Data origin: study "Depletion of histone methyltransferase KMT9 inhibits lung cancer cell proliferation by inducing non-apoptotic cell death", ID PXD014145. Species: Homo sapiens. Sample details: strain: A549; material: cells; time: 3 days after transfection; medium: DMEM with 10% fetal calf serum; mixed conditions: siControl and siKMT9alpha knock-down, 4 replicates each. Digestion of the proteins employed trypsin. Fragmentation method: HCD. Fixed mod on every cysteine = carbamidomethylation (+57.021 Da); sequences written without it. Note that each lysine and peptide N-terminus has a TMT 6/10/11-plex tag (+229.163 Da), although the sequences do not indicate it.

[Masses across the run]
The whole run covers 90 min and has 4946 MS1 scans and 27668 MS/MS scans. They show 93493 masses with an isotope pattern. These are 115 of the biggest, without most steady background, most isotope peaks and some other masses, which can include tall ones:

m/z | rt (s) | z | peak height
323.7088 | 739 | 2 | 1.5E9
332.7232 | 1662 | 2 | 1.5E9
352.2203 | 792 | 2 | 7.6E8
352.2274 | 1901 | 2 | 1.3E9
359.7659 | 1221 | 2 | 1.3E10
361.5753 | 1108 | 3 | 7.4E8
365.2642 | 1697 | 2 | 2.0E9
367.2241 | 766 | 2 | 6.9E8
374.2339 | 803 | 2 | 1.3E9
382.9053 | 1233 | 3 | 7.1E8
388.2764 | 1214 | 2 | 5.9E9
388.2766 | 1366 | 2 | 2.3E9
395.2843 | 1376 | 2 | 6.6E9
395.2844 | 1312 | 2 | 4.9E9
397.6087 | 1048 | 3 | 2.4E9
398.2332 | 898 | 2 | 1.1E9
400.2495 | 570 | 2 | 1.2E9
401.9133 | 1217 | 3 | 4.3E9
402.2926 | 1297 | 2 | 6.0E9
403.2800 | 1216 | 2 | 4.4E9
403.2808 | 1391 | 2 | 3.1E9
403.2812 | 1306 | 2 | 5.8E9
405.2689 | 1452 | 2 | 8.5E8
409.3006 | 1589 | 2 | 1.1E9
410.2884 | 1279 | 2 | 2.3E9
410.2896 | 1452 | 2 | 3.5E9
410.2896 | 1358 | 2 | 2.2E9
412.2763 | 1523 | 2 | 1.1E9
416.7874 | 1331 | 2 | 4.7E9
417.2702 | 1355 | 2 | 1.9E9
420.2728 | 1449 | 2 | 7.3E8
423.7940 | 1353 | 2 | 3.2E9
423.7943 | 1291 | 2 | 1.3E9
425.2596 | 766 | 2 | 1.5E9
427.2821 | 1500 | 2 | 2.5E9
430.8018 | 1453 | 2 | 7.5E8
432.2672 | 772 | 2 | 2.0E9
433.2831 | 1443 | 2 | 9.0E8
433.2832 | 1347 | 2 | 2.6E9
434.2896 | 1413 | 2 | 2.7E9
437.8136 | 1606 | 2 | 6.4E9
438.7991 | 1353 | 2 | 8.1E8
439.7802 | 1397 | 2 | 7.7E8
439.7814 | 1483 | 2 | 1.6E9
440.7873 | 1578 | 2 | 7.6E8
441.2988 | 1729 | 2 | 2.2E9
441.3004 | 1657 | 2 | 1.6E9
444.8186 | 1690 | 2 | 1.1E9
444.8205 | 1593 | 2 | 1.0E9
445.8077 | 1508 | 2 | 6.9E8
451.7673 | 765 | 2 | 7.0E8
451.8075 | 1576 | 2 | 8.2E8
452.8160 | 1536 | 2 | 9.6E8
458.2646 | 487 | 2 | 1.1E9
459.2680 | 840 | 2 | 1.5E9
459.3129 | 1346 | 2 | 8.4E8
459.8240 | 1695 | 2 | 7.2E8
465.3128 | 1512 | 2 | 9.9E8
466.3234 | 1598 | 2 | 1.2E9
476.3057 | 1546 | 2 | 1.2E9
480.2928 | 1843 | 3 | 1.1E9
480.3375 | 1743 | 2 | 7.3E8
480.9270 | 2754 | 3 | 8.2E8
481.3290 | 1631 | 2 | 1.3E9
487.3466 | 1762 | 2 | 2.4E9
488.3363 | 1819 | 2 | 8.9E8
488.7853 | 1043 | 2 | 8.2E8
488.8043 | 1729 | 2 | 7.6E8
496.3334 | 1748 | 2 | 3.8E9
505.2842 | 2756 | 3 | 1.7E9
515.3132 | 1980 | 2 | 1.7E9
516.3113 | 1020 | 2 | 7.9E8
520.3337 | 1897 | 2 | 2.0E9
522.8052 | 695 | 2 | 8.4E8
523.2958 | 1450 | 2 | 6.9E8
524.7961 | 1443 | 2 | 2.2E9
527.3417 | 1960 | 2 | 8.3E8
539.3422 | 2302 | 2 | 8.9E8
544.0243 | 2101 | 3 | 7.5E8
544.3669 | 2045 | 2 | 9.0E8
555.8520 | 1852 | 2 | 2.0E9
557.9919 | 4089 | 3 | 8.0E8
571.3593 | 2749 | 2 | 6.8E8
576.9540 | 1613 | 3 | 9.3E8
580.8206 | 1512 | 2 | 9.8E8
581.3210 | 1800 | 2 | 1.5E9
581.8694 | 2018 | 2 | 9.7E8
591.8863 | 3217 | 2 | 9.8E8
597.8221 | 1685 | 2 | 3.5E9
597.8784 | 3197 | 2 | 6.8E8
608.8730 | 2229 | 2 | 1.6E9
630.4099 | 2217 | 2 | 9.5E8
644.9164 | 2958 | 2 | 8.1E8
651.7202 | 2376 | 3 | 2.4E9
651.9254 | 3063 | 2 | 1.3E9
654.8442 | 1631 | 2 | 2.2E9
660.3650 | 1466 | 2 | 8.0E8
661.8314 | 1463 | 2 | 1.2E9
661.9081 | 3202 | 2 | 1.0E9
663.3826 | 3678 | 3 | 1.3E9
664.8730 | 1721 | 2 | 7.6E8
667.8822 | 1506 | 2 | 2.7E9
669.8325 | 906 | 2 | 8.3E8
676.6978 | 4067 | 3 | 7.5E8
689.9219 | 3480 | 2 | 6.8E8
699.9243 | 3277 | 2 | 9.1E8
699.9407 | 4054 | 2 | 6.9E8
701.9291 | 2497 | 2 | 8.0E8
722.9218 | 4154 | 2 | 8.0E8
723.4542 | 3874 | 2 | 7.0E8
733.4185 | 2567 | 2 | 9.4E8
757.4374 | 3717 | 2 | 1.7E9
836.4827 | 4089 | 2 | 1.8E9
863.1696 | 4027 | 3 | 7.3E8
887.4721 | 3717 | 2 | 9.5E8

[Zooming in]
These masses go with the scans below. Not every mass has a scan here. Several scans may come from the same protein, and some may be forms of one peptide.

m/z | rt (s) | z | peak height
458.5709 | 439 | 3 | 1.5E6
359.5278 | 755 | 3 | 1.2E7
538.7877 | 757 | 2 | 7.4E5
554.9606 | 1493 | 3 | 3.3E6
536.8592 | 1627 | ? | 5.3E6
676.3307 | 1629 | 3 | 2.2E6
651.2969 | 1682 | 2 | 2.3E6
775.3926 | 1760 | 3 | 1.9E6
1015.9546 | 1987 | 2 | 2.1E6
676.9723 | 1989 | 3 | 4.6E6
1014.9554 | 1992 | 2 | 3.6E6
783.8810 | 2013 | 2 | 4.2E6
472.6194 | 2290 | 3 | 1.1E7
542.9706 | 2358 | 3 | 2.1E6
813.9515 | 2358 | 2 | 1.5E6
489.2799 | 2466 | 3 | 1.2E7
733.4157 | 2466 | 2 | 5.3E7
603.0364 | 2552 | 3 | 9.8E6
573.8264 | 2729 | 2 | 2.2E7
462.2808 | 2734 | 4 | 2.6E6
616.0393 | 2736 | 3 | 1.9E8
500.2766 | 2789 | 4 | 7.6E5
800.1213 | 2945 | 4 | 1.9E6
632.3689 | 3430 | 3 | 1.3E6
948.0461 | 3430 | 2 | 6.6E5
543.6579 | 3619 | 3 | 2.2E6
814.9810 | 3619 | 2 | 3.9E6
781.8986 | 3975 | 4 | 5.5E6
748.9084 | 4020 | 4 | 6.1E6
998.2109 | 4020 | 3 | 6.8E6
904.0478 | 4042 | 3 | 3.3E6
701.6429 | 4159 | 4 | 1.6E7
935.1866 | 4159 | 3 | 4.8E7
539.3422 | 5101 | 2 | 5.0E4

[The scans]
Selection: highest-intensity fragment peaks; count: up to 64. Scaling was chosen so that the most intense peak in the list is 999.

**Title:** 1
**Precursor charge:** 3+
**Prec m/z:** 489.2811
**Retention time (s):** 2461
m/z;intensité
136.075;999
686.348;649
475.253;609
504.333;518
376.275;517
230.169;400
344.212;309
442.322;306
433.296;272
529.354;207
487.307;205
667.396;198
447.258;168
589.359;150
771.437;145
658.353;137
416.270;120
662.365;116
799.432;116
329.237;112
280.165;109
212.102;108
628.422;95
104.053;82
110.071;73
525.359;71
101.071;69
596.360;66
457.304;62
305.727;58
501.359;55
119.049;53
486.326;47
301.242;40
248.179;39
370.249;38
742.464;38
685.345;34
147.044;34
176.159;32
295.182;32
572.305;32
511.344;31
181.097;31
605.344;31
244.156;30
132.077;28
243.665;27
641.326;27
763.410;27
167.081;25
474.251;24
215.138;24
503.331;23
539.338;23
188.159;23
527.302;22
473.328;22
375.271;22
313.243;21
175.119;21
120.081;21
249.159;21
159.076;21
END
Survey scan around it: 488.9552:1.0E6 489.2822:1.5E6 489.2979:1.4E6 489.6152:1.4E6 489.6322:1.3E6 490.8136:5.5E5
Matches:
* NMPNLYQK | 99%
Source protein: Stress-induced-phosphoprotein 1 (STIP1, P31948)
Interpreted peaks:
m/z 136.075: immonium Y
m/z 686.348: b(4)
m/z 475.253: b(2)
m/z 504.333: y(2)
m/z 376.275: y(1)
m/z 230.169: cleaved tag
m/z 344.212: b(1)
m/z 487.307: y(2)-NH3
m/z 667.396: y(3)
m/z 447.258: a(2)
m/z 771.437: a(5)
m/z 658.353: a(4)
m/z 799.432: b(5)
m/z 212.102: internal PN
m/z 104.053: immonium M
m/z 101.071: immonium Q
m/z 486.326: y(2)-H2O
m/z 572.305: b(3)
m/z 244.156: y(2)-NH3^2+

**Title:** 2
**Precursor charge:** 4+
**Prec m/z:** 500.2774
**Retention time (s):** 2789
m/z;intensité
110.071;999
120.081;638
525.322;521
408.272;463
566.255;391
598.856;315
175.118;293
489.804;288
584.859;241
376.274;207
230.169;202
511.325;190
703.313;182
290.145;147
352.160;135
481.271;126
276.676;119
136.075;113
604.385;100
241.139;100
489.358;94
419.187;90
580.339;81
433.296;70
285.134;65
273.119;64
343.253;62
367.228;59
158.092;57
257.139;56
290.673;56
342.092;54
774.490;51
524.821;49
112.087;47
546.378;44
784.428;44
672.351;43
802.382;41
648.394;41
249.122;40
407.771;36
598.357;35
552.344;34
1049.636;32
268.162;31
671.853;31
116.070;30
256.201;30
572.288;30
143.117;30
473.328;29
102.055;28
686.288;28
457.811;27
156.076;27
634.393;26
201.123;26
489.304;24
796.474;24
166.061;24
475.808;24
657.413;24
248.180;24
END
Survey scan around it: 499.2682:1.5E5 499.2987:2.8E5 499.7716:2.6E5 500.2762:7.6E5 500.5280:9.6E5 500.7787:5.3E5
Matches:
* LKDYAFVHFEDR | 99%
Source protein: Heterogeneous nuclear ribonucleoprotein R (HNRNPR, O43390)
Interpreted peaks:
m/z 110.071: immonium H
m/z 120.081: immonium F
m/z 525.322: b(5)^2+
m/z 408.272: b(3)^2+
m/z 566.255: y(4)
m/z 598.856: b(6)^2+
m/z 175.118: y(1)
m/z 489.804: b(4)^2+
m/z 230.169: cleaved tag
m/z 703.313: y(5)
m/z 290.145: y(2)
m/z 352.160: y(5)^2+
m/z 136.075: immonium Y
m/z 419.187: y(3)
m/z 285.134: internal HF
m/z 273.119: y(2)-NH3
m/z 343.253: b(1)
m/z 158.092: y(1)-NH3
m/z 257.139: internal HF-CO
m/z 112.087: immonium R-NH3
m/z 802.382: y(6)
m/z 648.394: b(7)^2+
m/z 1049.636: b(5)
m/z 102.055: immonium E
m/z 686.288: y(5)-NH3
Probable co-eluting peptide: HNVFGLDLK [z=3] - y(1) 376.274, b(2) 481.271, y(2) 489.358, b(3) 580.339, y(3) 604.385, y(5) 774.490, b(5) 784.428

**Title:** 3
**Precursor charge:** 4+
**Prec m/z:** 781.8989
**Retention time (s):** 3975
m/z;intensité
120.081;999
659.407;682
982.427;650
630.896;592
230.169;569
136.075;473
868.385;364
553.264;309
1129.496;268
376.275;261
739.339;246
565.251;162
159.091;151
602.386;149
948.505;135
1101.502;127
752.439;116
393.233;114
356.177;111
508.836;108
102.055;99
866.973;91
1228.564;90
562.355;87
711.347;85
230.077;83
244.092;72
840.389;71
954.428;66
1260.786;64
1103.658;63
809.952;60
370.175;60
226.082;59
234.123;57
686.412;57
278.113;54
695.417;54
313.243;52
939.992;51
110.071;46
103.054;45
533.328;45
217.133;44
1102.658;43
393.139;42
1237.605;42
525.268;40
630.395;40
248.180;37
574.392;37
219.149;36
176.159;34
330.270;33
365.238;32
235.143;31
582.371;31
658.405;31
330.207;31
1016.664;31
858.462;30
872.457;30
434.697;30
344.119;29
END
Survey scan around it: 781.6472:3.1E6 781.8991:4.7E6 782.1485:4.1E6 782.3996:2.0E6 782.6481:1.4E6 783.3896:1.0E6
Matches:
* YCWENFVYNDNEPFKPWK picked at isotope +1 | 90%
Source protein: DNA dC->dU-editing enzyme APOBEC-3C (APOBEC3C, Q9NRW3)
Interpreted peaks:
m/z 120.081: immonium F
m/z 659.407: y(3)
m/z 982.427: b(5)
m/z 630.896: y(6)^2+
m/z 230.169: cleaved tag
m/z 136.075: immonium Y
m/z 868.385: b(4)
m/z 553.264: b(2)
m/z 1129.496: b(6)
m/z 376.275: y(1)
m/z 739.339: b(3)
m/z 159.091: immonium W
m/z 602.386: internal PFK
m/z 948.505: y(11)^2+
m/z 1101.502: a(6)
m/z 752.439: y(8)^2+
m/z 393.233: b(1)
m/z 508.836: y(4)^2+
m/z 102.055: immonium E
m/z 866.973: y(10)^2+
m/z 1228.564: b(7)
m/z 562.355: y(2)
m/z 711.347: a(3)
m/z 230.077: internal ND
m/z 244.092: internal EN
m/z 840.389: a(4)
m/z 954.428: a(5)
m/z 1260.786: y(6)
m/z 809.952: y(9)^2+
m/z 226.082: internal EN-H2O
m/z 686.412: y(7)-H2O^2+
m/z 278.113: internal YN
m/z 695.417: y(7)^2+
m/z 939.992: y(11)-NH3^2+
m/z 393.139: internal YND
m/z 525.268: a(2)
m/z 365.238: a(1)
m/z 582.371: y(5)^2+
m/z 330.207: y(3)^2+
m/z 1016.664: y(4)
m/z 858.462: y(10)-NH3^2+
m/z 344.119: internal NDN

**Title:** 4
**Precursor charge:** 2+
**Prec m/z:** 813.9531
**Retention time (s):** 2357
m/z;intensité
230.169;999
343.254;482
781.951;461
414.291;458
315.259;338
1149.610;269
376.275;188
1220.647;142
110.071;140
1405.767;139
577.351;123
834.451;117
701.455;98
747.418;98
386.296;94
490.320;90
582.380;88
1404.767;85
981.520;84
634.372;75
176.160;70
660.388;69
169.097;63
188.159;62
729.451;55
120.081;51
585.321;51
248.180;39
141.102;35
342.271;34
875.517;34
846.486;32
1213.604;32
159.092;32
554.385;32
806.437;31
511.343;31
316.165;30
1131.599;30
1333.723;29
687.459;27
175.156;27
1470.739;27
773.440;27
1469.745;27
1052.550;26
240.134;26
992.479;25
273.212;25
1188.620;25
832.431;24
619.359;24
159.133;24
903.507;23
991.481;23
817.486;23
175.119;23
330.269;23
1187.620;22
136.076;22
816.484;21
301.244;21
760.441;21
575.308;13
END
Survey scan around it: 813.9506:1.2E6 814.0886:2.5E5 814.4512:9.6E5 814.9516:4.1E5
Matches:
* IAPAFSSM[Oxidation]SNK | 99%
Source protein: Thioredoxin-like protein 1 (TXNL1, O43396)
Interpreted peaks:
m/z 230.169: cleaved tag
m/z 343.254: b(1)
m/z 781.951: precursor-CH4SO^2+
m/z 414.291: b(2)
m/z 315.259: a(1)
m/z 1149.610: y(9)-CH4SO
m/z 376.275: y(1)
m/z 1220.647: y(10)-CH4SO
m/z 577.351: y(3)
m/z 834.451: y(6)-CH4SO
m/z 701.455: a(5)
m/z 747.418: y(5)-CH4SO
m/z 386.296: a(2)
m/z 490.320: y(2)
m/z 582.380: b(4)
m/z 981.520: y(7)-CH4SO
m/z 660.388: y(4)-CH4SO
m/z 729.451: b(5)
m/z 120.081: immonium F
m/z 875.517: a(7)
m/z 1213.604: y(9)
m/z 554.385: a(4)
m/z 511.343: b(3)
m/z 316.165: internal PAF
m/z 1052.550: y(8)-CH4SO
m/z 240.134: internal APA
m/z 1188.620: b(10)-CH4SO iso1
m/z 903.507: b(7)
m/z 1187.620: b(10)-CH4SO
m/z 816.484: b(6)

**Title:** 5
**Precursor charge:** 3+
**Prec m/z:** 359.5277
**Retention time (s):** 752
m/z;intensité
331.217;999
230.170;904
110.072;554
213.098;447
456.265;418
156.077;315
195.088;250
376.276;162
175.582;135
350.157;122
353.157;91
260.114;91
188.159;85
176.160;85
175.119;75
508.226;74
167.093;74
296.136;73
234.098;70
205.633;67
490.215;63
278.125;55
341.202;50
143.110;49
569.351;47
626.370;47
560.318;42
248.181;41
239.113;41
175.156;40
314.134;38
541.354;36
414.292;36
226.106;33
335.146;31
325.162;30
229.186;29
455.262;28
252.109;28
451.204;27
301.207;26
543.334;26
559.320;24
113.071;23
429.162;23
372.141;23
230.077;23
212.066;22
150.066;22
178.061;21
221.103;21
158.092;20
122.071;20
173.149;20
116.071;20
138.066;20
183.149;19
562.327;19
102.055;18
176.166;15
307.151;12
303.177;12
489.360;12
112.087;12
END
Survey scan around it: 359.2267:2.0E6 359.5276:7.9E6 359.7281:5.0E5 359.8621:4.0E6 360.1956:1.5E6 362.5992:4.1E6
Matches:
* EPLGTHGH | 99%
Source protein: Pre-rRNA-processing protein TSR1 homolog (TSR1, Q2NL82)
Interpreted peaks:
m/z 331.217: a(1)
m/z 230.170: cleaved tag
m/z 110.072: immonium H
m/z 213.098: y(2)
m/z 456.265: b(2)
m/z 156.077: y(1)
m/z 195.088: y(2)-H2O
m/z 175.582: y(3)^2+
m/z 350.157: y(3)
m/z 353.157: internal GTHG
m/z 508.226: y(5)
m/z 296.136: internal GTH
m/z 490.215: y(5)-H2O
m/z 278.125: internal GTH-H2O
m/z 569.351: b(3)
m/z 626.370: b(4)
m/z 239.113: internal TH
m/z 541.354: a(3)
m/z 226.106: y(4)^2+
m/z 451.204: y(4)
m/z 221.103: internal TH-H2O
m/z 138.066: y(1)-H2O
m/z 102.055: immonium E

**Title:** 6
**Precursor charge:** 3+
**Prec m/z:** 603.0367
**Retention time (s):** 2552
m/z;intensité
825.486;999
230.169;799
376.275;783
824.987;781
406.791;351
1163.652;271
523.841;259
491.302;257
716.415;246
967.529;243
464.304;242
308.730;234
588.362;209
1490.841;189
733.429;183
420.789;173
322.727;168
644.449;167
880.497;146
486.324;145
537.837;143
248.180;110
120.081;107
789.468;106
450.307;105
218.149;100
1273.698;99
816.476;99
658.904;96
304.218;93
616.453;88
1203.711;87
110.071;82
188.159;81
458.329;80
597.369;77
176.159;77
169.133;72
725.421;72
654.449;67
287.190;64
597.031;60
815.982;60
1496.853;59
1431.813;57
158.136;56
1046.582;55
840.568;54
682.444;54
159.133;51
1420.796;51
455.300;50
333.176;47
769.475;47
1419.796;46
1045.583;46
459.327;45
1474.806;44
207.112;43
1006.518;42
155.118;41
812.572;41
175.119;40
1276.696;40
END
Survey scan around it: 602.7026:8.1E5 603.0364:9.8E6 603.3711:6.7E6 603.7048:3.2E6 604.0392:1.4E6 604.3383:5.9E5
Matches:
* GKPVSFELDK | 99%
Source protein: Kinesin-like protein KIFC3 (KIFC3, Q9BVG8)
Interpreted peaks:
m/z 230.169: cleaved tag
m/z 376.275: y(1)
m/z 1163.652: y(8)
m/z 491.302: y(2)
m/z 716.415: b(9)^2+
m/z 967.529: y(6)
m/z 464.304: b(5)^2+
m/z 733.429: y(4)
m/z 420.789: b(4)^2+
m/z 322.727: b(2)^2+
m/z 644.449: b(2)
m/z 880.497: y(5)
m/z 537.837: b(6)^2+
m/z 120.081: immonium F
m/z 658.904: b(8)^2+
m/z 616.453: a(2)
m/z 1203.711: b(7)
m/z 597.369: precursor-H2O^3+ iso1
m/z 287.190: b(1)
m/z 597.031: precursor-H2O^3+
m/z 1431.813: b(9)
m/z 840.568: b(4)
m/z 455.300: b(5)-H2O^2+
m/z 812.572: a(4)

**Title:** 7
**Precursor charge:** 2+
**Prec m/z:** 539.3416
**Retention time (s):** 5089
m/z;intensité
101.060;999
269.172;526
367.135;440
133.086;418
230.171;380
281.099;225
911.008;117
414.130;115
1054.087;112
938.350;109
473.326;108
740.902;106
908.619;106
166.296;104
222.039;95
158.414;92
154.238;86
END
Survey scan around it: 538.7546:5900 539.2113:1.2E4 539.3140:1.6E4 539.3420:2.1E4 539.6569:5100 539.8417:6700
Matches: no peptide assigned

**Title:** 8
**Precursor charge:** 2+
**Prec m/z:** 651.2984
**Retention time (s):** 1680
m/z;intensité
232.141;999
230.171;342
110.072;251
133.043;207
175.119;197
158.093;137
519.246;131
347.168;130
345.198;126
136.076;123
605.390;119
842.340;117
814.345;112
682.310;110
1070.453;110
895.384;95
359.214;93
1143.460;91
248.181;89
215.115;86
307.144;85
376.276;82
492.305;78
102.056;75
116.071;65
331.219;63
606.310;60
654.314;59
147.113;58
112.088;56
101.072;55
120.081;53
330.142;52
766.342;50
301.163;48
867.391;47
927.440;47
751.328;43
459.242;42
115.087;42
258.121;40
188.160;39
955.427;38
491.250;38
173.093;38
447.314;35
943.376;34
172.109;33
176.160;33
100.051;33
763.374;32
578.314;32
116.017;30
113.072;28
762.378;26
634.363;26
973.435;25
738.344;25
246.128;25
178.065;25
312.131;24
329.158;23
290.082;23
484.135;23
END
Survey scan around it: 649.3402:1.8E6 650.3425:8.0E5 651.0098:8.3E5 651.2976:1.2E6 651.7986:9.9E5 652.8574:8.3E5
Matches:
* ECYCLN[Deamidated]GR | 90%
Source protein: Cysteine-rich motor neuron 1 protein (CRIM1, Q9NZV1)
Interpreted peaks:
m/z 232.141: y(2)
m/z 230.171: cleaved tag
m/z 133.043: immonium C(cam)
m/z 175.119: y(1)
m/z 158.093: y(1)-NH3
m/z 519.246: b(2)
m/z 347.168: y(3)
m/z 136.076: immonium Y
m/z 842.340: b(4)
m/z 814.345: a(4)
m/z 682.310: b(3)
m/z 1070.453: b(6)
m/z 359.214: b(1)
m/z 215.115: y(2)-NH3
m/z 102.056: immonium E
m/z 331.219: a(1)
m/z 654.314: a(3)
m/z 112.088: immonium R-NH3
m/z 330.142: y(3)-NH3
m/z 955.427: b(5)
m/z 491.250: a(2)
m/z 943.376: y(7)
m/z 329.158: y(3)-H2O
m/z 484.135: internal CYC

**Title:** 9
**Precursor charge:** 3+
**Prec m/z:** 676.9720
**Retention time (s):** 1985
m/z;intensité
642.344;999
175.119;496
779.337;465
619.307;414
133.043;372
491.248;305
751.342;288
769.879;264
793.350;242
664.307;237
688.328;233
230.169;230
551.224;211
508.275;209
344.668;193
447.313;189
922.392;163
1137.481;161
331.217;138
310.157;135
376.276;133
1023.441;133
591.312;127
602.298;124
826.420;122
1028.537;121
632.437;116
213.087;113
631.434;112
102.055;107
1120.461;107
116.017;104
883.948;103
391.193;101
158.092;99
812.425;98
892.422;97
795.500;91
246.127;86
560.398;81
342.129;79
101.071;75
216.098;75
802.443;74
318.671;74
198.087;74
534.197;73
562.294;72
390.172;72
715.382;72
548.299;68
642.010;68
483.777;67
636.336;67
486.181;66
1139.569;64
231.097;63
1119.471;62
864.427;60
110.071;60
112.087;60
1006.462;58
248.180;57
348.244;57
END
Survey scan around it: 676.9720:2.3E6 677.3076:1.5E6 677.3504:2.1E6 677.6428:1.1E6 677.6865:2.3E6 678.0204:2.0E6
Matches:
* TCQCINTEELCSER | 99%
Source protein: Cysteine-rich motor neuron 1 protein (CRIM1, Q9NZV1)
Interpreted peaks:
m/z 175.119: y(1)
m/z 779.337: b(4)
m/z 619.307: b(3)
m/z 133.043: immonium C(cam)
m/z 491.248: b(2)
m/z 751.342: a(4)
m/z 793.350: y(6)
m/z 664.307: y(5)
m/z 230.169: cleaved tag
m/z 551.224: y(4)
m/z 922.392: y(7)
m/z 1137.481: y(9)
m/z 331.217: b(1)
m/z 1023.441: y(8)
m/z 591.312: a(3)
m/z 102.055: immonium E
m/z 1120.461: y(9)-NH3
m/z 391.193: y(3)
m/z 158.092: y(1)-NH3
m/z 892.422: b(5)
m/z 101.071: immonium Q
m/z 534.197: y(4)-NH3
m/z 1119.471: y(9)-H2O
m/z 864.427: a(5)
m/z 112.087: immonium R-NH3
m/z 1006.462: b(6)

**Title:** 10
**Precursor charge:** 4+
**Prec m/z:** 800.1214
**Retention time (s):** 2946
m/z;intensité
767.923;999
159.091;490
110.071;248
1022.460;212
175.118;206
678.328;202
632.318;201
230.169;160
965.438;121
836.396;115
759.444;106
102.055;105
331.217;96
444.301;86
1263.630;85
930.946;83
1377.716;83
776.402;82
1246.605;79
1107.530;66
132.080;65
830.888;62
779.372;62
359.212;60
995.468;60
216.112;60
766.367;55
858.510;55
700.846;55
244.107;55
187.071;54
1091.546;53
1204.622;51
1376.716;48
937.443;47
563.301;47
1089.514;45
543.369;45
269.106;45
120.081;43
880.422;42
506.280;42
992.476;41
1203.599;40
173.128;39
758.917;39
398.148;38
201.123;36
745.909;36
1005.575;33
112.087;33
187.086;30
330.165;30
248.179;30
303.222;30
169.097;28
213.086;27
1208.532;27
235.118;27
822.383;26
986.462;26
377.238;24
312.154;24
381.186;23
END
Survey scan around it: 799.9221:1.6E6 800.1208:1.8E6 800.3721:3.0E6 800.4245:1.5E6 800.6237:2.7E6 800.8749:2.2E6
Matches:
* EFGDTGEGWETVEMHPAYTEEELRR | 99%
Source protein: Nucleobindin-1 (NUCB1, Q02818)
Interpreted peaks:
m/z 159.091: immonium W
m/z 110.071: immonium H
m/z 1022.460: b(8)
m/z 175.118: y(1)
m/z 678.328: b(4)
m/z 632.318: y(10)^2+
m/z 230.169: cleaved tag
m/z 965.438: b(7)
m/z 836.396: b(6)
m/z 102.055: immonium E
m/z 331.217: y(2)
m/z 444.301: y(3)
m/z 1263.630: y(10)
m/z 930.946: y(15)^2+
m/z 1246.605: y(10)-NH3
m/z 830.888: y(13)^2+
m/z 779.372: b(5)
m/z 359.212: b(1)
m/z 995.468: y(16)^2+
m/z 216.112: internal GW-CO
m/z 766.367: y(12)^2+
m/z 700.846: y(11)^2+
m/z 244.107: internal GW
m/z 187.071: internal GE
m/z 937.443: a(7)
m/z 563.301: b(3)
m/z 269.106: internal MH
m/z 120.081: immonium F
m/z 880.422: y(14)^2+
m/z 506.280: b(2)
m/z 173.128: internal TV-CO
m/z 398.148: internal EMH
m/z 201.123: internal TV
m/z 112.087: immonium R-NH3
m/z 330.165: internal ETV
m/z 169.097: internal PA
m/z 1208.532: b(9)
m/z 235.118: internal HP
m/z 986.462: y(16)-H2O^2+
m/z 312.154: internal ETV-H2O

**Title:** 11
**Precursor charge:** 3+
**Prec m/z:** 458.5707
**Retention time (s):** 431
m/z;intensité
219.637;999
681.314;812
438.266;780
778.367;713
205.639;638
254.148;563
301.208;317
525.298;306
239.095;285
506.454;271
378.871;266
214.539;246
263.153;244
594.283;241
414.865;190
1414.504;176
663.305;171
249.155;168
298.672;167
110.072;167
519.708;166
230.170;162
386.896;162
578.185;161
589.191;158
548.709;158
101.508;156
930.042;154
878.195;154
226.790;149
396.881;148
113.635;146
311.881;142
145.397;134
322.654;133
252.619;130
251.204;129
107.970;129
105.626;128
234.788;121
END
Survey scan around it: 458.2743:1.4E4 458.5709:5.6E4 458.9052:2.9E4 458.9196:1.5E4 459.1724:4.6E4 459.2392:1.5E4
Matches:
* AHSAPSSGTSSR | 99%
Source protein: Kinesin-like protein KIFC3 (KIFC3, Q9BVG8)
Interpreted peaks:
m/z 219.637: b(2)^2+
m/z 681.314: y(7)
m/z 438.266: b(2)
m/z 778.367: y(8)
m/z 254.148: b(3)-H2O^2+
m/z 301.208: b(1)
m/z 525.298: b(3)
m/z 263.153: b(3)^2+
m/z 594.283: y(6)
m/z 663.305: y(7)-H2O
m/z 298.672: b(4)^2+
m/z 110.072: immonium H
m/z 230.170: cleaved tag

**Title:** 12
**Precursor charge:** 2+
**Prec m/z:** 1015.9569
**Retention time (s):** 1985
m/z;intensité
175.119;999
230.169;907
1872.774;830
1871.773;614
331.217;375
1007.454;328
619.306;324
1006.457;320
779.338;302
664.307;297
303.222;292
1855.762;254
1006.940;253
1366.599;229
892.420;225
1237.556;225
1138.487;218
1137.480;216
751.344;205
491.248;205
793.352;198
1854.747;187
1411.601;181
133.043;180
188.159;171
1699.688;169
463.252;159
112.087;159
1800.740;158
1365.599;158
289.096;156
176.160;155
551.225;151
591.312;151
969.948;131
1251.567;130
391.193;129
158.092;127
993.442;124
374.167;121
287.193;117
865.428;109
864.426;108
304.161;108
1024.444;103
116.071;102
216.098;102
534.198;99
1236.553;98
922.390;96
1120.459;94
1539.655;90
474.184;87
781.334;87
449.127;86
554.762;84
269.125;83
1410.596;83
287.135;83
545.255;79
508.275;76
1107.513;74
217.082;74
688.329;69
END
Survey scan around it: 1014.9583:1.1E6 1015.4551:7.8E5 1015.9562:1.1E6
Matches:
* TCQCINTEELCSER picked at isotope +2 | 99%
Source protein: Cysteine-rich motor neuron 1 protein (CRIM1, Q9NZV1)
Interpreted peaks:
m/z 175.119: y(1)
m/z 230.169: cleaved tag
m/z 331.217: b(1)
m/z 1007.454: b(6) iso1
m/z 619.306: b(3)
m/z 1006.457: b(6)
m/z 779.338: b(4)
m/z 664.307: y(5)
m/z 303.222: a(1)
m/z 1366.599: b(9) iso1
m/z 892.420: b(5)
m/z 1237.556: b(8) iso1
m/z 1138.487: y(9) iso1
m/z 1137.480: y(9)
m/z 751.344: a(4)
m/z 491.248: b(2)
m/z 793.352: y(6)
m/z 1411.601: y(11) iso1
m/z 133.043: immonium C(cam)
m/z 463.252: a(2)
m/z 112.087: immonium R-NH3
m/z 1365.599: b(9)
m/z 289.096: internal CQ
m/z 551.225: y(4)
m/z 591.312: a(3)
m/z 391.193: y(3)
m/z 158.092: y(1)-NH3
m/z 374.167: y(3)-NH3
m/z 865.428: a(5) iso1
m/z 864.426: a(5)
m/z 304.161: y(2)
m/z 216.098: internal NT
m/z 534.198: y(4)-NH3
m/z 1236.553: b(8)
m/z 922.390: y(7)
m/z 1120.459: y(9)-NH3
m/z 474.184: internal NTEE
m/z 449.127: internal CQC
m/z 1410.596: y(11)
m/z 287.135: y(2)-NH3
m/z 1107.513: b(7)
m/z 217.082: internal SE

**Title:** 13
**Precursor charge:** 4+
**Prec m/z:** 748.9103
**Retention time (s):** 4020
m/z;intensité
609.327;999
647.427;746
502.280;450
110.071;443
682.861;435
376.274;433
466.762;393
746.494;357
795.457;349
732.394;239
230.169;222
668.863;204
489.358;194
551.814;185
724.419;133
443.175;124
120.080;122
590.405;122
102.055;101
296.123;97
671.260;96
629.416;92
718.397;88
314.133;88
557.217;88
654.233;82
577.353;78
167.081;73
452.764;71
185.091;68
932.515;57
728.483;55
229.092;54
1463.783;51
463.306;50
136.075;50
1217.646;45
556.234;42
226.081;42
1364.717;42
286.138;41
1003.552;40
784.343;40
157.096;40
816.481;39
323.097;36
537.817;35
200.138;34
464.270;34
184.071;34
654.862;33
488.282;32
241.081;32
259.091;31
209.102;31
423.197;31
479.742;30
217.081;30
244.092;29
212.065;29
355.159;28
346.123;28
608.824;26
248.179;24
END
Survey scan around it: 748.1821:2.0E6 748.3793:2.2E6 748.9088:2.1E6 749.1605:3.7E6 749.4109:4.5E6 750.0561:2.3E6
Matches:
* AYLFAHAVDFVPSEENNLVGTLK | 99%
Source protein: Pre-rRNA-processing protein TSR1 homolog (TSR1, Q2NL82)
Interpreted peaks:
m/z 609.327: b(9)^2+
m/z 647.427: y(4)
m/z 502.280: b(7)^2+
m/z 110.071: immonium H
m/z 682.861: b(10)^2+
m/z 376.274: y(1)
m/z 466.762: b(6)^2+
m/z 746.494: y(5)
m/z 795.457: b(5)
m/z 732.394: b(11)^2+
m/z 230.169: cleaved tag
m/z 489.358: y(2)
m/z 551.814: b(8)^2+
m/z 724.419: b(4)
m/z 443.175: internal PSEE
m/z 120.080: immonium F
m/z 590.405: y(3)
m/z 102.055: immonium E
m/z 296.123: internal PSE-H2O
m/z 671.260: internal PSEENN
m/z 629.416: y(4)-H2O
m/z 314.133: internal PSE
m/z 557.217: internal PSEEN
m/z 577.353: b(3)
m/z 167.081: internal PS-H2O
m/z 185.091: internal PS
m/z 932.515: b(6)
m/z 728.483: y(5)-H2O
m/z 229.092: internal NN
m/z 1463.783: b(11)
m/z 136.075: immonium Y
m/z 1217.646: b(9)
m/z 226.081: internal EN-H2O
m/z 1364.717: b(10)
m/z 286.138: internal AVD
m/z 1003.552: b(7)
m/z 157.096: internal VG
m/z 464.270: b(2)
m/z 241.081: internal EE-H2O
m/z 259.091: internal EE
m/z 209.102: internal AH
m/z 423.197: internal HAVD
m/z 217.081: internal SE
m/z 244.092: internal EN
m/z 346.123: internal SEE

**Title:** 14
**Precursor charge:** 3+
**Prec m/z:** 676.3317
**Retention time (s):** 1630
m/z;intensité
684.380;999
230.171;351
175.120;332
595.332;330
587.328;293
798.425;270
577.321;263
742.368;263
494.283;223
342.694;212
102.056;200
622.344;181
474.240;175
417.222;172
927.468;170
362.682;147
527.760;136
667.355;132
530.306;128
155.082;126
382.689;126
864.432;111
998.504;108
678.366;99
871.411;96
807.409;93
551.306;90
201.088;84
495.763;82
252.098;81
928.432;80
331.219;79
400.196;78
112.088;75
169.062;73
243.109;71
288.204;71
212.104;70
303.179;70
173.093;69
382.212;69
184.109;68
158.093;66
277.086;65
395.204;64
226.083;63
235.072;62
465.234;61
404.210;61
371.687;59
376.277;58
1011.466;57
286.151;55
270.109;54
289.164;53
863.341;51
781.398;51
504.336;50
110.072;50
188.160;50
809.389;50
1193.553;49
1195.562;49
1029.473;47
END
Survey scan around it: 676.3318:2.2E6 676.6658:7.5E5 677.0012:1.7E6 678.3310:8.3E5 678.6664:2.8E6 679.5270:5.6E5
Matches:
* TYTM[Oxidation]EGTAENPGINQR | 99%
Source protein: Kinesin-like protein KIFC3 (KIFC3, Q9BVG8)
Interpreted peaks:
m/z 684.380: y(6)
m/z 230.171: cleaved tag
m/z 175.120: y(1)
m/z 595.332: b(3)
m/z 587.328: y(5)
m/z 798.425: y(7)
m/z 577.321: b(3)-H2O
m/z 742.368: b(4)
m/z 494.283: b(2)
m/z 342.694: y(6)^2+
m/z 102.056: immonium E
m/z 417.222: y(3)
m/z 927.468: y(8)
m/z 667.355: y(6)-NH3
m/z 530.306: y(4)
m/z 155.082: internal PG
m/z 864.432: b(6)-CH4SO
m/z 998.504: y(9)
m/z 678.366: b(4)-CH4SO
m/z 871.411: b(5)
m/z 807.409: b(5)-CH4SO
m/z 201.088: internal AE
m/z 928.432: b(6)
m/z 331.219: b(1)
m/z 400.196: y(3)-NH3
m/z 112.088: immonium R-NH3
m/z 243.109: internal NQ
m/z 212.104: internal NP
m/z 303.179: y(2)
m/z 173.093: internal TA
m/z 382.212: internal NPGI
m/z 184.109: internal NP-CO
m/z 158.093: y(1)-NH3
m/z 277.086: internal M[Oxidation]E
m/z 1011.466: b(7)-H2O
m/z 286.151: y(2)-NH3
m/z 781.398: y(7)-NH3
m/z 1029.473: b(7)

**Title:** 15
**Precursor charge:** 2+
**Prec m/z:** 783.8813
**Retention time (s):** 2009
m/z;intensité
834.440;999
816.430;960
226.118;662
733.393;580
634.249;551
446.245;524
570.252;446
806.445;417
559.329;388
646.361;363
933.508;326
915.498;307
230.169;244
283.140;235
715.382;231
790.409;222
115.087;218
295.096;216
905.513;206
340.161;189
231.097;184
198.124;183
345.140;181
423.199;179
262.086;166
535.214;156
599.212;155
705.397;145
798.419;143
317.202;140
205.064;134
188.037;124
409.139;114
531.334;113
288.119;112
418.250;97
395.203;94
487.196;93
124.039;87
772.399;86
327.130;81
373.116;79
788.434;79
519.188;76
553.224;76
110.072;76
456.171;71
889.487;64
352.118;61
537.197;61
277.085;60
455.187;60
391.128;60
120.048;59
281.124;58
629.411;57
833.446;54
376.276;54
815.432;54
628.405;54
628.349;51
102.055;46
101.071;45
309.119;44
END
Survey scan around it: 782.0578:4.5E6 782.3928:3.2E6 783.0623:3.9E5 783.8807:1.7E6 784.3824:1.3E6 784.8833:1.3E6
Matches:
* SEISSTVPQGGM[Oxidation]E | 99%
Source protein: Pre-rRNA-processing protein TSR1 homolog (TSR1, Q2NL82)
Interpreted peaks:
m/z 834.440: b(6)
m/z 816.430: b(6)-H2O
m/z 226.118: internal PQ
m/z 733.393: b(5)
m/z 634.249: y(6)
m/z 446.245: b(2)
m/z 570.252: y(6)-CH4SO
m/z 806.445: a(6)
m/z 559.329: b(3)
m/z 646.361: b(4)
m/z 933.508: b(7)
m/z 915.498: b(7)-H2O
m/z 230.169: cleaved tag
m/z 283.140: internal PQG
m/z 715.382: b(5)-H2O
m/z 295.096: y(2)
m/z 905.513: a(7)
m/z 340.161: internal PQGG
m/z 231.097: y(2)-CH4SO
m/z 198.124: internal PQ-CO
m/z 345.140: y(4)-CH4SO
m/z 262.086: internal GGM[Oxidation]
m/z 705.397: a(5)
m/z 317.202: b(1)
m/z 205.064: internal GM[Oxidation]
m/z 409.139: y(4)
m/z 531.334: a(3)
m/z 288.119: y(3)-CH4SO
m/z 418.250: a(2)
m/z 487.196: internal PQGGM[Oxidation]
m/z 519.188: y(5)-H2O
m/z 352.118: y(3)
m/z 537.197: y(5)
m/z 277.085: y(2)-H2O
m/z 391.128: y(4)-H2O
m/z 628.349: b(4)-H2O
m/z 102.055: immonium E
m/z 101.071: immonium Q

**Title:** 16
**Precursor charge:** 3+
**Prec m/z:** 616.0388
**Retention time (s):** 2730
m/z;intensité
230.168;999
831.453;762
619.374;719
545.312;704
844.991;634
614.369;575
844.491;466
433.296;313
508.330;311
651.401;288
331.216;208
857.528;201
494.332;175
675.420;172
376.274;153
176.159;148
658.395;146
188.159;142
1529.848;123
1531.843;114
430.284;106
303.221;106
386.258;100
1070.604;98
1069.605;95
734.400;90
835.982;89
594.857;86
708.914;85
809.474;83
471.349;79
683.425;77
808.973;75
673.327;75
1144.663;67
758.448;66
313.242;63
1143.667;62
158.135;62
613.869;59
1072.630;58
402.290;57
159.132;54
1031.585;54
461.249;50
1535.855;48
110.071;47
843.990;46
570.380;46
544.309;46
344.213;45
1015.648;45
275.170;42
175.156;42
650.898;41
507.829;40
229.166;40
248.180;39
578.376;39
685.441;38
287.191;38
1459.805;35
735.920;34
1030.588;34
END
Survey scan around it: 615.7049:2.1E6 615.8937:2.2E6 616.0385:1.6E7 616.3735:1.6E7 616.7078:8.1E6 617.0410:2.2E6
Matches:
* TVDLKPDWGK | 99%
Source protein: Stress-induced-phosphoprotein 1 (STIP1, P31948)
Interpreted peaks:
m/z 230.168: cleaved tag
m/z 831.453: y(5)
m/z 619.374: y(3)
m/z 545.312: b(3)
m/z 614.369: b(7)^2+
m/z 433.296: y(2)
m/z 508.330: b(5)^2+
m/z 651.401: y(7)^2+
m/z 331.216: b(1)
m/z 376.274: y(1)
m/z 658.395: b(4)
m/z 430.284: b(2)
m/z 303.221: a(1)
m/z 734.400: y(4)
m/z 594.857: y(6)^2+
m/z 708.914: y(8)^2+
m/z 471.349: internal LK
m/z 683.425: internal DLKP
m/z 758.448: y(9)^2+
m/z 402.290: a(2)
m/z 1015.648: b(5)
m/z 685.441: internal VDLK
m/z 735.920: b(9)^2+

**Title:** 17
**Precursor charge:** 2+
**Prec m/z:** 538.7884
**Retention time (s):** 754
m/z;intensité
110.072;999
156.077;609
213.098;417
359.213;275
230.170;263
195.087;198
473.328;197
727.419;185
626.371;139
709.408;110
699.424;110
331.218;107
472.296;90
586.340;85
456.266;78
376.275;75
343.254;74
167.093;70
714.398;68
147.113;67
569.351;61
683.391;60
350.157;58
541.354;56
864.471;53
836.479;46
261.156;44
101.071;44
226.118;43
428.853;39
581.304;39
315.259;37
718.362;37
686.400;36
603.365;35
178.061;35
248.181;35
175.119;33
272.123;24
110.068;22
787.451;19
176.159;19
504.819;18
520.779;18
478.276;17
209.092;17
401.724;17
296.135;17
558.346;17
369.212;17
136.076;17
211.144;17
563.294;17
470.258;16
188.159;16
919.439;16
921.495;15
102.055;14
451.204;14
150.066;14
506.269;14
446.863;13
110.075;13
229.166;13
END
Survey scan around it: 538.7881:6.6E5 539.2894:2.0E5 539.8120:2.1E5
Same neutral mass as scan 5, at another charge and at about the same time. Recurring here: that scan's b(2), b(3), b(4), y(1), y(2), y(3) and y(4).
Matches:
* EPLGTHGH | 99%
Source protein: Pre-rRNA-processing protein TSR1 homolog (TSR1, Q2NL82)
Interpreted peaks:
m/z 110.072: immonium H
m/z 156.077: y(1)
m/z 213.098: y(2)
m/z 359.213: b(1)
m/z 230.170: cleaved tag
m/z 195.087: y(2)-H2O
m/z 727.419: b(5)
m/z 626.371: b(4)
m/z 709.408: b(5)-H2O
m/z 699.424: a(5)
m/z 331.218: a(1)
m/z 456.266: b(2)
m/z 569.351: b(3)
m/z 350.157: y(3)
m/z 541.354: a(3)
m/z 864.471: b(6)
m/z 836.479: a(6)
m/z 718.362: y(7)
m/z 296.135: internal GTH
m/z 369.212: internal PLGT
m/z 211.144: internal PL
m/z 563.294: internal PLGTHG
m/z 921.495: b(7)
m/z 102.055: immonium E
m/z 451.204: y(4)
m/z 506.269: internal PLGTH

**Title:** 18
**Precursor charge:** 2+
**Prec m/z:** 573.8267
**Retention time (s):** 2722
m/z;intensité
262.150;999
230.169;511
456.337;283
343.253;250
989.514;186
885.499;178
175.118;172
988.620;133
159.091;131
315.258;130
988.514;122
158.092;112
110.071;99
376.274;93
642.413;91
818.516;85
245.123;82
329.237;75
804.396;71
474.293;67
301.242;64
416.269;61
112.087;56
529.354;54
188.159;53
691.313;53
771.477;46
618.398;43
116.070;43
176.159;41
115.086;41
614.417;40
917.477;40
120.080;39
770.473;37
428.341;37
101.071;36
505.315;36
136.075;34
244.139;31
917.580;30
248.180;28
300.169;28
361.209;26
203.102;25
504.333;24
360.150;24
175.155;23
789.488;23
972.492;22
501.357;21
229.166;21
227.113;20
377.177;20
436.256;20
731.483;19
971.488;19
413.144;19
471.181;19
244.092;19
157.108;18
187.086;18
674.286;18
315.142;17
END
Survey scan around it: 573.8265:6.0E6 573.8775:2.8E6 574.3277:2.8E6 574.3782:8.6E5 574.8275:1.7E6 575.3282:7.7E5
Matches:
* LLWQDSR | 99%
Source protein: Large ribosomal subunit protein uL4m (MRPL4, Q9BYD3)
Interpreted peaks:
m/z 262.150: y(2)
m/z 230.169: cleaved tag
m/z 456.337: b(2)
m/z 343.253: b(1)
m/z 885.499: b(5)
m/z 175.118: y(1)
m/z 159.091: immonium W
m/z 315.258: a(1)
m/z 158.092: y(1)-NH3
m/z 642.413: b(3)
m/z 245.123: y(2)-NH3
m/z 804.396: y(6)
m/z 112.087: immonium R-NH3
m/z 691.313: y(5)
m/z 614.417: a(3)
m/z 770.473: b(4)
m/z 428.341: a(2)
m/z 101.071: immonium Q
m/z 244.139: y(2)-H2O
m/z 300.169: internal LW
m/z 360.150: y(3)-NH3
m/z 377.177: y(3)
m/z 244.092: internal QD
m/z 157.108: y(1)-H2O
m/z 674.286: y(5)-NH3
m/z 315.142: internal WQ

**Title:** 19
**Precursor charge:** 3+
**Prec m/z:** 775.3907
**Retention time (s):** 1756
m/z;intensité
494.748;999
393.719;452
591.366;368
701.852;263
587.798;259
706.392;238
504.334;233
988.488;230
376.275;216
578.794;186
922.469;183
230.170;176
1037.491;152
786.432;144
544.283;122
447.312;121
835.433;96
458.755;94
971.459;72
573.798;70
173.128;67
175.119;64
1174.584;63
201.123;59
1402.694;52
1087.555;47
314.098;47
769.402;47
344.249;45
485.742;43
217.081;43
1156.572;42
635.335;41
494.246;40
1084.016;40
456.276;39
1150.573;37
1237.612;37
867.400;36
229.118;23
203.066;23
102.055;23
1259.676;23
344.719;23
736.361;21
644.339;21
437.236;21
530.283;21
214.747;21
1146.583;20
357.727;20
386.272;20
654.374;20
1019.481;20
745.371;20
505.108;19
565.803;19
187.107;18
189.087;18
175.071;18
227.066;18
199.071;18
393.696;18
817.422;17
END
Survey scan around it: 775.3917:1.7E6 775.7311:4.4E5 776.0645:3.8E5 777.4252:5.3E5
Matches:
* RSPTDSDVSLDSEDSGAK | 99%
Source protein: Isoform 2 of Synaptopodin (SYNPO, Q8N3V7-2)
Interpreted peaks:
m/z 494.748: b(7)^2+
m/z 393.719: b(5)^2+
m/z 591.366: y(4)
m/z 701.852: b(11)^2+
m/z 587.798: b(9)^2+
m/z 706.392: y(5)
m/z 504.334: y(3)
m/z 988.488: b(7)
m/z 376.275: y(1)
m/z 578.794: b(9)-H2O^2+
m/z 922.469: y(7)
m/z 230.170: cleaved tag
m/z 1037.491: y(8)
m/z 786.432: b(5)
m/z 544.283: b(8)^2+
m/z 447.312: y(2)
m/z 835.433: y(6)
m/z 971.459: b(7)-NH3
m/z 173.128: internal SL-CO
m/z 1174.584: b(9)
m/z 201.123: internal SL
m/z 1402.694: b(11)
m/z 1087.555: b(8)
m/z 485.742: b(7)-H2O^2+
m/z 217.081: internal TD
m/z 1156.572: b(9)-H2O
m/z 635.335: b(10)-H2O^2+
m/z 456.276: b(2)-NH3
m/z 1150.573: y(9)
m/z 1237.612: y(10)
m/z 867.400: b(14)^2+
m/z 229.118: internal LD
m/z 203.066: internal DS
m/z 102.055: immonium E
m/z 736.361: b(12)-H2O^2+
m/z 644.339: b(10)^2+
m/z 437.236: b(6)^2+
m/z 386.272: b(1)
m/z 654.374: b(4)-NH3
m/z 1019.481: y(8)-H2O
m/z 745.371: b(12)^2+
m/z 187.107: internal VS
m/z 189.087: internal TD-CO
m/z 175.071: internal DS-CO
m/z 199.071: internal TD-H2O
m/z 817.422: y(6)-H2O

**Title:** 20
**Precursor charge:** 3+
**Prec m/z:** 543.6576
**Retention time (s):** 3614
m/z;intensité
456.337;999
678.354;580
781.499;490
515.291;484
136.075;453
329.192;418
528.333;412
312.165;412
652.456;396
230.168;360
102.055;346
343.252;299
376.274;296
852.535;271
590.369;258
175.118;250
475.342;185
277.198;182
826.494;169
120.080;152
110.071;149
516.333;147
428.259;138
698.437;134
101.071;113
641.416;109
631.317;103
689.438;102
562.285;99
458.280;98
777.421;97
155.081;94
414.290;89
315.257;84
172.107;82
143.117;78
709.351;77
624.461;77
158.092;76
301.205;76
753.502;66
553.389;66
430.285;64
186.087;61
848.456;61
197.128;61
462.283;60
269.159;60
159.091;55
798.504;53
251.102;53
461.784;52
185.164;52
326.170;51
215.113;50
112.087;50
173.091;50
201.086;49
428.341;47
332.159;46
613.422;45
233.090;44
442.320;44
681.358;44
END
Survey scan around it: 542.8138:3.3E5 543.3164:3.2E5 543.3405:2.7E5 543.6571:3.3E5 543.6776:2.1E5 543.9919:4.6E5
Matches:
* LLPVEAVYSVPGR | 99%
Source protein: Elongation factor Tu, mitochondrial (TUFM, P49411)
Interpreted peaks:
m/z 456.337: b(2)
m/z 678.354: y(6)
m/z 781.499: b(5)
m/z 515.291: y(5)
m/z 136.075: immonium Y
m/z 329.192: y(3)
m/z 312.165: y(3)-NH3
m/z 652.456: b(4)
m/z 230.168: cleaved tag
m/z 102.055: immonium E
m/z 343.252: b(1)
m/z 852.535: b(6)
m/z 175.118: y(1)
m/z 428.259: y(4)
m/z 777.421: y(7)
m/z 155.081: internal PG
m/z 315.257: a(1)
m/z 624.461: a(4)
m/z 158.092: y(1)-NH3
m/z 753.502: a(5)
m/z 553.389: b(3)
m/z 848.456: y(8)
m/z 197.128: internal PV
m/z 251.102: internal YS
m/z 326.170: internal PVE
m/z 215.113: y(2)-NH3
m/z 112.087: immonium R-NH3
m/z 173.091: internal EA-CO
m/z 201.086: internal EA
m/z 428.341: a(2)
m/z 233.090: internal YS-H2O

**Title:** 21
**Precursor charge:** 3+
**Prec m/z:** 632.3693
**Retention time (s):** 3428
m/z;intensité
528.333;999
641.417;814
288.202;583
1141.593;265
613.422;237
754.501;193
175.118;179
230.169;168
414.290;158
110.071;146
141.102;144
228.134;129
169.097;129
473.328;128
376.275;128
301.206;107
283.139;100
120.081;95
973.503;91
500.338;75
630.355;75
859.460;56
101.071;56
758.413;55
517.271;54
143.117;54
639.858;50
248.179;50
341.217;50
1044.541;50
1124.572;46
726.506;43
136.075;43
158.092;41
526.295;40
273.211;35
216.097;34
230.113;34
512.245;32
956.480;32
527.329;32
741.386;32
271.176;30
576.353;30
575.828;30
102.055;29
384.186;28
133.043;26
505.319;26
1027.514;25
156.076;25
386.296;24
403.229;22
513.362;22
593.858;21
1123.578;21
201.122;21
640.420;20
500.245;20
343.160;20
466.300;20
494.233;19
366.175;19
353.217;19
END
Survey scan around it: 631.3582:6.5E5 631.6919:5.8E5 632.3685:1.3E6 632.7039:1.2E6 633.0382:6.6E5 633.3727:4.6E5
Matches:
* ALNLLPANTQINDIR | 99%
Source protein: Vam6/Vps39-like protein (VPS39, Q96JC1)
Interpreted peaks:
m/z 528.333: b(3)
m/z 641.417: b(4)
m/z 288.202: y(2)
m/z 1141.593: y(10)
m/z 613.422: a(4)
m/z 754.501: b(5)
m/z 175.118: y(1)
m/z 230.169: cleaved tag
m/z 414.290: b(2)
m/z 141.102: internal PA-CO
m/z 228.134: internal LN
m/z 169.097: internal PA
m/z 301.206: b(1)
m/z 283.139: internal PAN
m/z 973.503: y(8)
m/z 500.338: a(3)
m/z 630.355: y(5)
m/z 859.460: y(7)
m/z 101.071: immonium Q
m/z 758.413: y(6)
m/z 517.271: y(4)
m/z 341.217: internal LNL
m/z 1044.541: y(9)
m/z 1124.572: y(10)-NH3
m/z 726.506: a(5)
m/z 158.092: y(1)-NH3
m/z 273.211: a(1)
m/z 216.097: internal NT
m/z 230.113: internal TQ
m/z 512.245: internal PANTQ
m/z 956.480: y(8)-NH3
m/z 741.386: y(6)-NH3
m/z 271.176: y(2)-NH3
m/z 384.186: internal PANT
m/z 1027.514: y(9)-NH3
m/z 386.296: a(2)
m/z 403.229: y(3)
m/z 1123.578: y(10)-H2O
m/z 500.245: y(4)-NH3
m/z 343.160: internal IND

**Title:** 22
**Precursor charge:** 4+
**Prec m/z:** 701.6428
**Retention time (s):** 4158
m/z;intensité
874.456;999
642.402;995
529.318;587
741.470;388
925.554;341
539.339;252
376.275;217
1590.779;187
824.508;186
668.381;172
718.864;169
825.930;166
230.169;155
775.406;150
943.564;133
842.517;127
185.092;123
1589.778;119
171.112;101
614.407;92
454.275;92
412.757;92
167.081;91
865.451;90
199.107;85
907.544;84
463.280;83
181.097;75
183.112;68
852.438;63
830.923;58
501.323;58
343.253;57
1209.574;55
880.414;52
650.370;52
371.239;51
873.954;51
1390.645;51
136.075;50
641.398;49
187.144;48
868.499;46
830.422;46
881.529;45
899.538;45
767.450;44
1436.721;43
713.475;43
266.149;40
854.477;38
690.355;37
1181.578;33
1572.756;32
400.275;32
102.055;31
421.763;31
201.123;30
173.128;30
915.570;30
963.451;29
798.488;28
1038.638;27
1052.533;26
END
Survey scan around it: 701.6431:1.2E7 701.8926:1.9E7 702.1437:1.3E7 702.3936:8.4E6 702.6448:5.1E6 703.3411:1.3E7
Matches:
* LGEIVTTIPTIGFNVETVEYK with a sodium ion in place of a proton (+21.982 Da); the site is not settled | 90%
Source protein: ADP-ribosylation factor 1 (ARF1, P84077) (or a close relative)
Interpreted peaks:
m/z 874.456: y(13)^2+
m/z 642.402: b(4)
m/z 529.318: b(3)
m/z 741.470: b(5)
m/z 925.554: b(7)-H2O
m/z 539.339: y(2)
m/z 376.275: y(1)
m/z 824.508: b(6)-H2O
m/z 668.381: y(3)
m/z 718.864: y(10)^2+
m/z 825.930: y(12)^2+
m/z 230.169: cleaved tag
m/z 775.406: y(11)^2+
m/z 943.564: b(7)
m/z 842.517: b(6)
m/z 171.112: internal IG
m/z 614.407: a(4)
m/z 865.451: y(13)-H2O^2+
m/z 199.107: internal PT
m/z 181.097: internal PT-H2O
m/z 183.112: internal VT-H2O
m/z 501.323: a(3)
m/z 343.253: b(1)
m/z 650.370: y(3)-H2O
m/z 136.075: immonium Y
m/z 868.499: y(5)
m/z 767.450: y(4)
m/z 1436.721: y(10)
m/z 713.475: a(5)
m/z 690.355: y(9)^2+
m/z 400.275: b(2)
m/z 102.055: immonium E
m/z 201.123: internal VT
m/z 173.128: internal VT-CO
m/z 915.570: a(7)
m/z 1038.638: b(8)-H2O

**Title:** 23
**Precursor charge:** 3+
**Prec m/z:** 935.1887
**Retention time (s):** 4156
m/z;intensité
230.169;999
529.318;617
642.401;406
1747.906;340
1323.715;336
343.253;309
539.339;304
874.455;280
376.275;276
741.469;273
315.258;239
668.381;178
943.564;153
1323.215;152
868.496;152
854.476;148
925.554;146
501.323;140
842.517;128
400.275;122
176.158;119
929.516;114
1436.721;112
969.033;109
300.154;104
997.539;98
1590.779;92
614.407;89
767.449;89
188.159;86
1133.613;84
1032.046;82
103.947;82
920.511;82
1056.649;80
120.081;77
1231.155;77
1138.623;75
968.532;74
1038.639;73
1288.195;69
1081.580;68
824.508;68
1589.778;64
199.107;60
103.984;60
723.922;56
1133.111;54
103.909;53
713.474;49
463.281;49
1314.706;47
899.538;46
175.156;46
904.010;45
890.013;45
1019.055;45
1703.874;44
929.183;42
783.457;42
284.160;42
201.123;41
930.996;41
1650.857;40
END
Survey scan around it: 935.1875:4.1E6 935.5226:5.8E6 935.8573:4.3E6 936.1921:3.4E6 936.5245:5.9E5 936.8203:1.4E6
The same neutral mass as scan 22, in a different charge state and at about the same time. The peaks in common include scan 22's b(7), y(1), y(2), y(3), y(4), y(5), y(10) and y(13)^2+.
Matches:
* LGEIVTTIPTIGFNVETVEYK with a sodium ion in place of a proton (+21.982 Da) (unlocalised) | 90%
Source protein: ADP-ribosylation factor 1 (ARF1, P84077) (or a close relative)
Interpreted peaks:
m/z 230.169: cleaved tag
m/z 529.318: b(3)
m/z 642.401: b(4)
m/z 1747.906: y(13)
m/z 343.253: b(1)
m/z 539.339: y(2)
m/z 874.455: y(13)^2+
m/z 376.275: y(1)
m/z 741.469: b(5)
m/z 315.258: a(1)
m/z 668.381: y(3)
m/z 943.564: b(7)
m/z 868.496: y(5)
m/z 925.554: b(7)-H2O
m/z 501.323: a(3)
m/z 842.517: b(6)
m/z 400.275: b(2)
m/z 929.516: precursor-NH3^3+
m/z 1436.721: y(10)
m/z 300.154: internal GEI
m/z 614.407: a(4)
m/z 767.449: y(4)
m/z 1032.046: y(16)^2+
m/z 1056.649: b(8)
m/z 120.081: immonium F
m/z 1231.155: y(20)^2+
m/z 1038.639: b(8)-H2O
m/z 1081.580: y(17)^2+
m/z 824.508: b(6)-H2O
m/z 199.107: internal PT
m/z 713.474: a(5)
m/z 929.183: precursor-H2O^3+
m/z 201.123: internal VT
m/z 930.996: y(14)^2+
m/z 1650.857: y(12)

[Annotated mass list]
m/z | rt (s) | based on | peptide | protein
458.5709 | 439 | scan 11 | AHSAPSSGTSSR | KIFC3
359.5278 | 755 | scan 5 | EPLGTHGH | TSR1
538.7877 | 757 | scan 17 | EPLGTHGH | TSR1
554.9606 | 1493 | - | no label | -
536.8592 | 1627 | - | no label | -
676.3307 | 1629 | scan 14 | TYTM[Oxidation]EGTAENPGINQR | KIFC3
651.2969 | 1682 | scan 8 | ECYCLN[Deamidated]GR | CRIM1
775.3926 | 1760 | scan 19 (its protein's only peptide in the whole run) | RSPTDSDVSLDSEDSGAK | SYNPO (rests on one peptide)
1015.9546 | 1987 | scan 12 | TCQCINTEELCSER picked at isotope +2 | CRIM1
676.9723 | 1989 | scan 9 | TCQCINTEELCSER | CRIM1
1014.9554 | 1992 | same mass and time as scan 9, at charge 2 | TCQCINTEELCSER | CRIM1
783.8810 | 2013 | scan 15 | SEISSTVPQGGM[Oxidation]E | TSR1
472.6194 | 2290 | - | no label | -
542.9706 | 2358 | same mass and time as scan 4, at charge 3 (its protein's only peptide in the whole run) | IAPAFSSM[Oxidation]SNK | TXNL1 (rests on one peptide)
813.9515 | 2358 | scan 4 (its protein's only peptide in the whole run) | IAPAFSSM[Oxidation]SNK | TXNL1 (rests on one peptide)
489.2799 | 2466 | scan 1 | NMPNLYQK | STIP1
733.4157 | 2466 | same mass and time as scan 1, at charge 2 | NMPNLYQK | STIP1
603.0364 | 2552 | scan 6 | GKPVSFELDK | KIFC3
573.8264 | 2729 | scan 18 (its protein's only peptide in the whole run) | LLWQDSR | MRPL4 (rests on one peptide)
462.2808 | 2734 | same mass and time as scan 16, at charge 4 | TVDLKPDWGK | STIP1
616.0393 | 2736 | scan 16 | TVDLKPDWGK | STIP1
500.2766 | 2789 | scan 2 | LKDYAFVHFEDR | HNRNPR
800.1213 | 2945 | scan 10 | EFGDTGEGWETVEMHPAYTEEELRR | NUCB1
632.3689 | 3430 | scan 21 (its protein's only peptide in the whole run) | ALNLLPANTQINDIR | VPS39 (rests on one peptide)
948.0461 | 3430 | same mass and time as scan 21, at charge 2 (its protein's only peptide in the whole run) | ALNLLPANTQINDIR | VPS39 (rests on one peptide)
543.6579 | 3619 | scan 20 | LLPVEAVYSVPGR | TUFM
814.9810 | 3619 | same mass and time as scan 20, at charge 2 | LLPVEAVYSVPGR | TUFM
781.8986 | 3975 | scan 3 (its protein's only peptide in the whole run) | YCWENFVYNDNEPFKPWK picked at isotope +1 | APOBEC3C (rests on one peptide)
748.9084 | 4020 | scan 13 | AYLFAHAVDFVPSEENNLVGTLK | TSR1
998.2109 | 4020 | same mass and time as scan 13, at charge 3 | AYLFAHAVDFVPSEENNLVGTLK | TSR1
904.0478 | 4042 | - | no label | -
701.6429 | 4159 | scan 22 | LGEIVTTIPTIGFNVETVEYK and a sodium ion in place of a proton (+21.982 Da), position not fixed by the fragments | ARF1 (or a close relative)
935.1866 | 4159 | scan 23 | LGEIVTTIPTIGFNVETVEYK and a sodium ion in place of a proton (+21.982 Da), position not fixed by the fragments | ARF1 (or a close relative)
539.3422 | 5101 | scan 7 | no label | -

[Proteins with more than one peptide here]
- Scans 1 and 16: 2 peptides of Stress-induced-phosphoprotein 1 (STIP1, P31948). These scans cover residues 64-73 and 129-136 of its 543 residues.
- Scans 5, 13, 15 and 17: 3 peptides of Pre-rRNA-processing protein TSR1 homolog (TSR1, Q2NL82). These scans cover residues 251-273, 743-750 and 792-804 of its 804 residues.
- Scans 6, 11 and 14: 3 peptides of Kinesin-like protein KIFC3 (KIFC3, Q9BVG8). These scans cover residues 485-494, 535-550 and 803-814 of its 833 residues.
- Scans 8, 9 and 12: 2 peptides of Cysteine-rich motor neuron 1 protein (CRIM1, Q9NZV1). These scans cover residues 495-508 and 628-635 of its 1036 residues.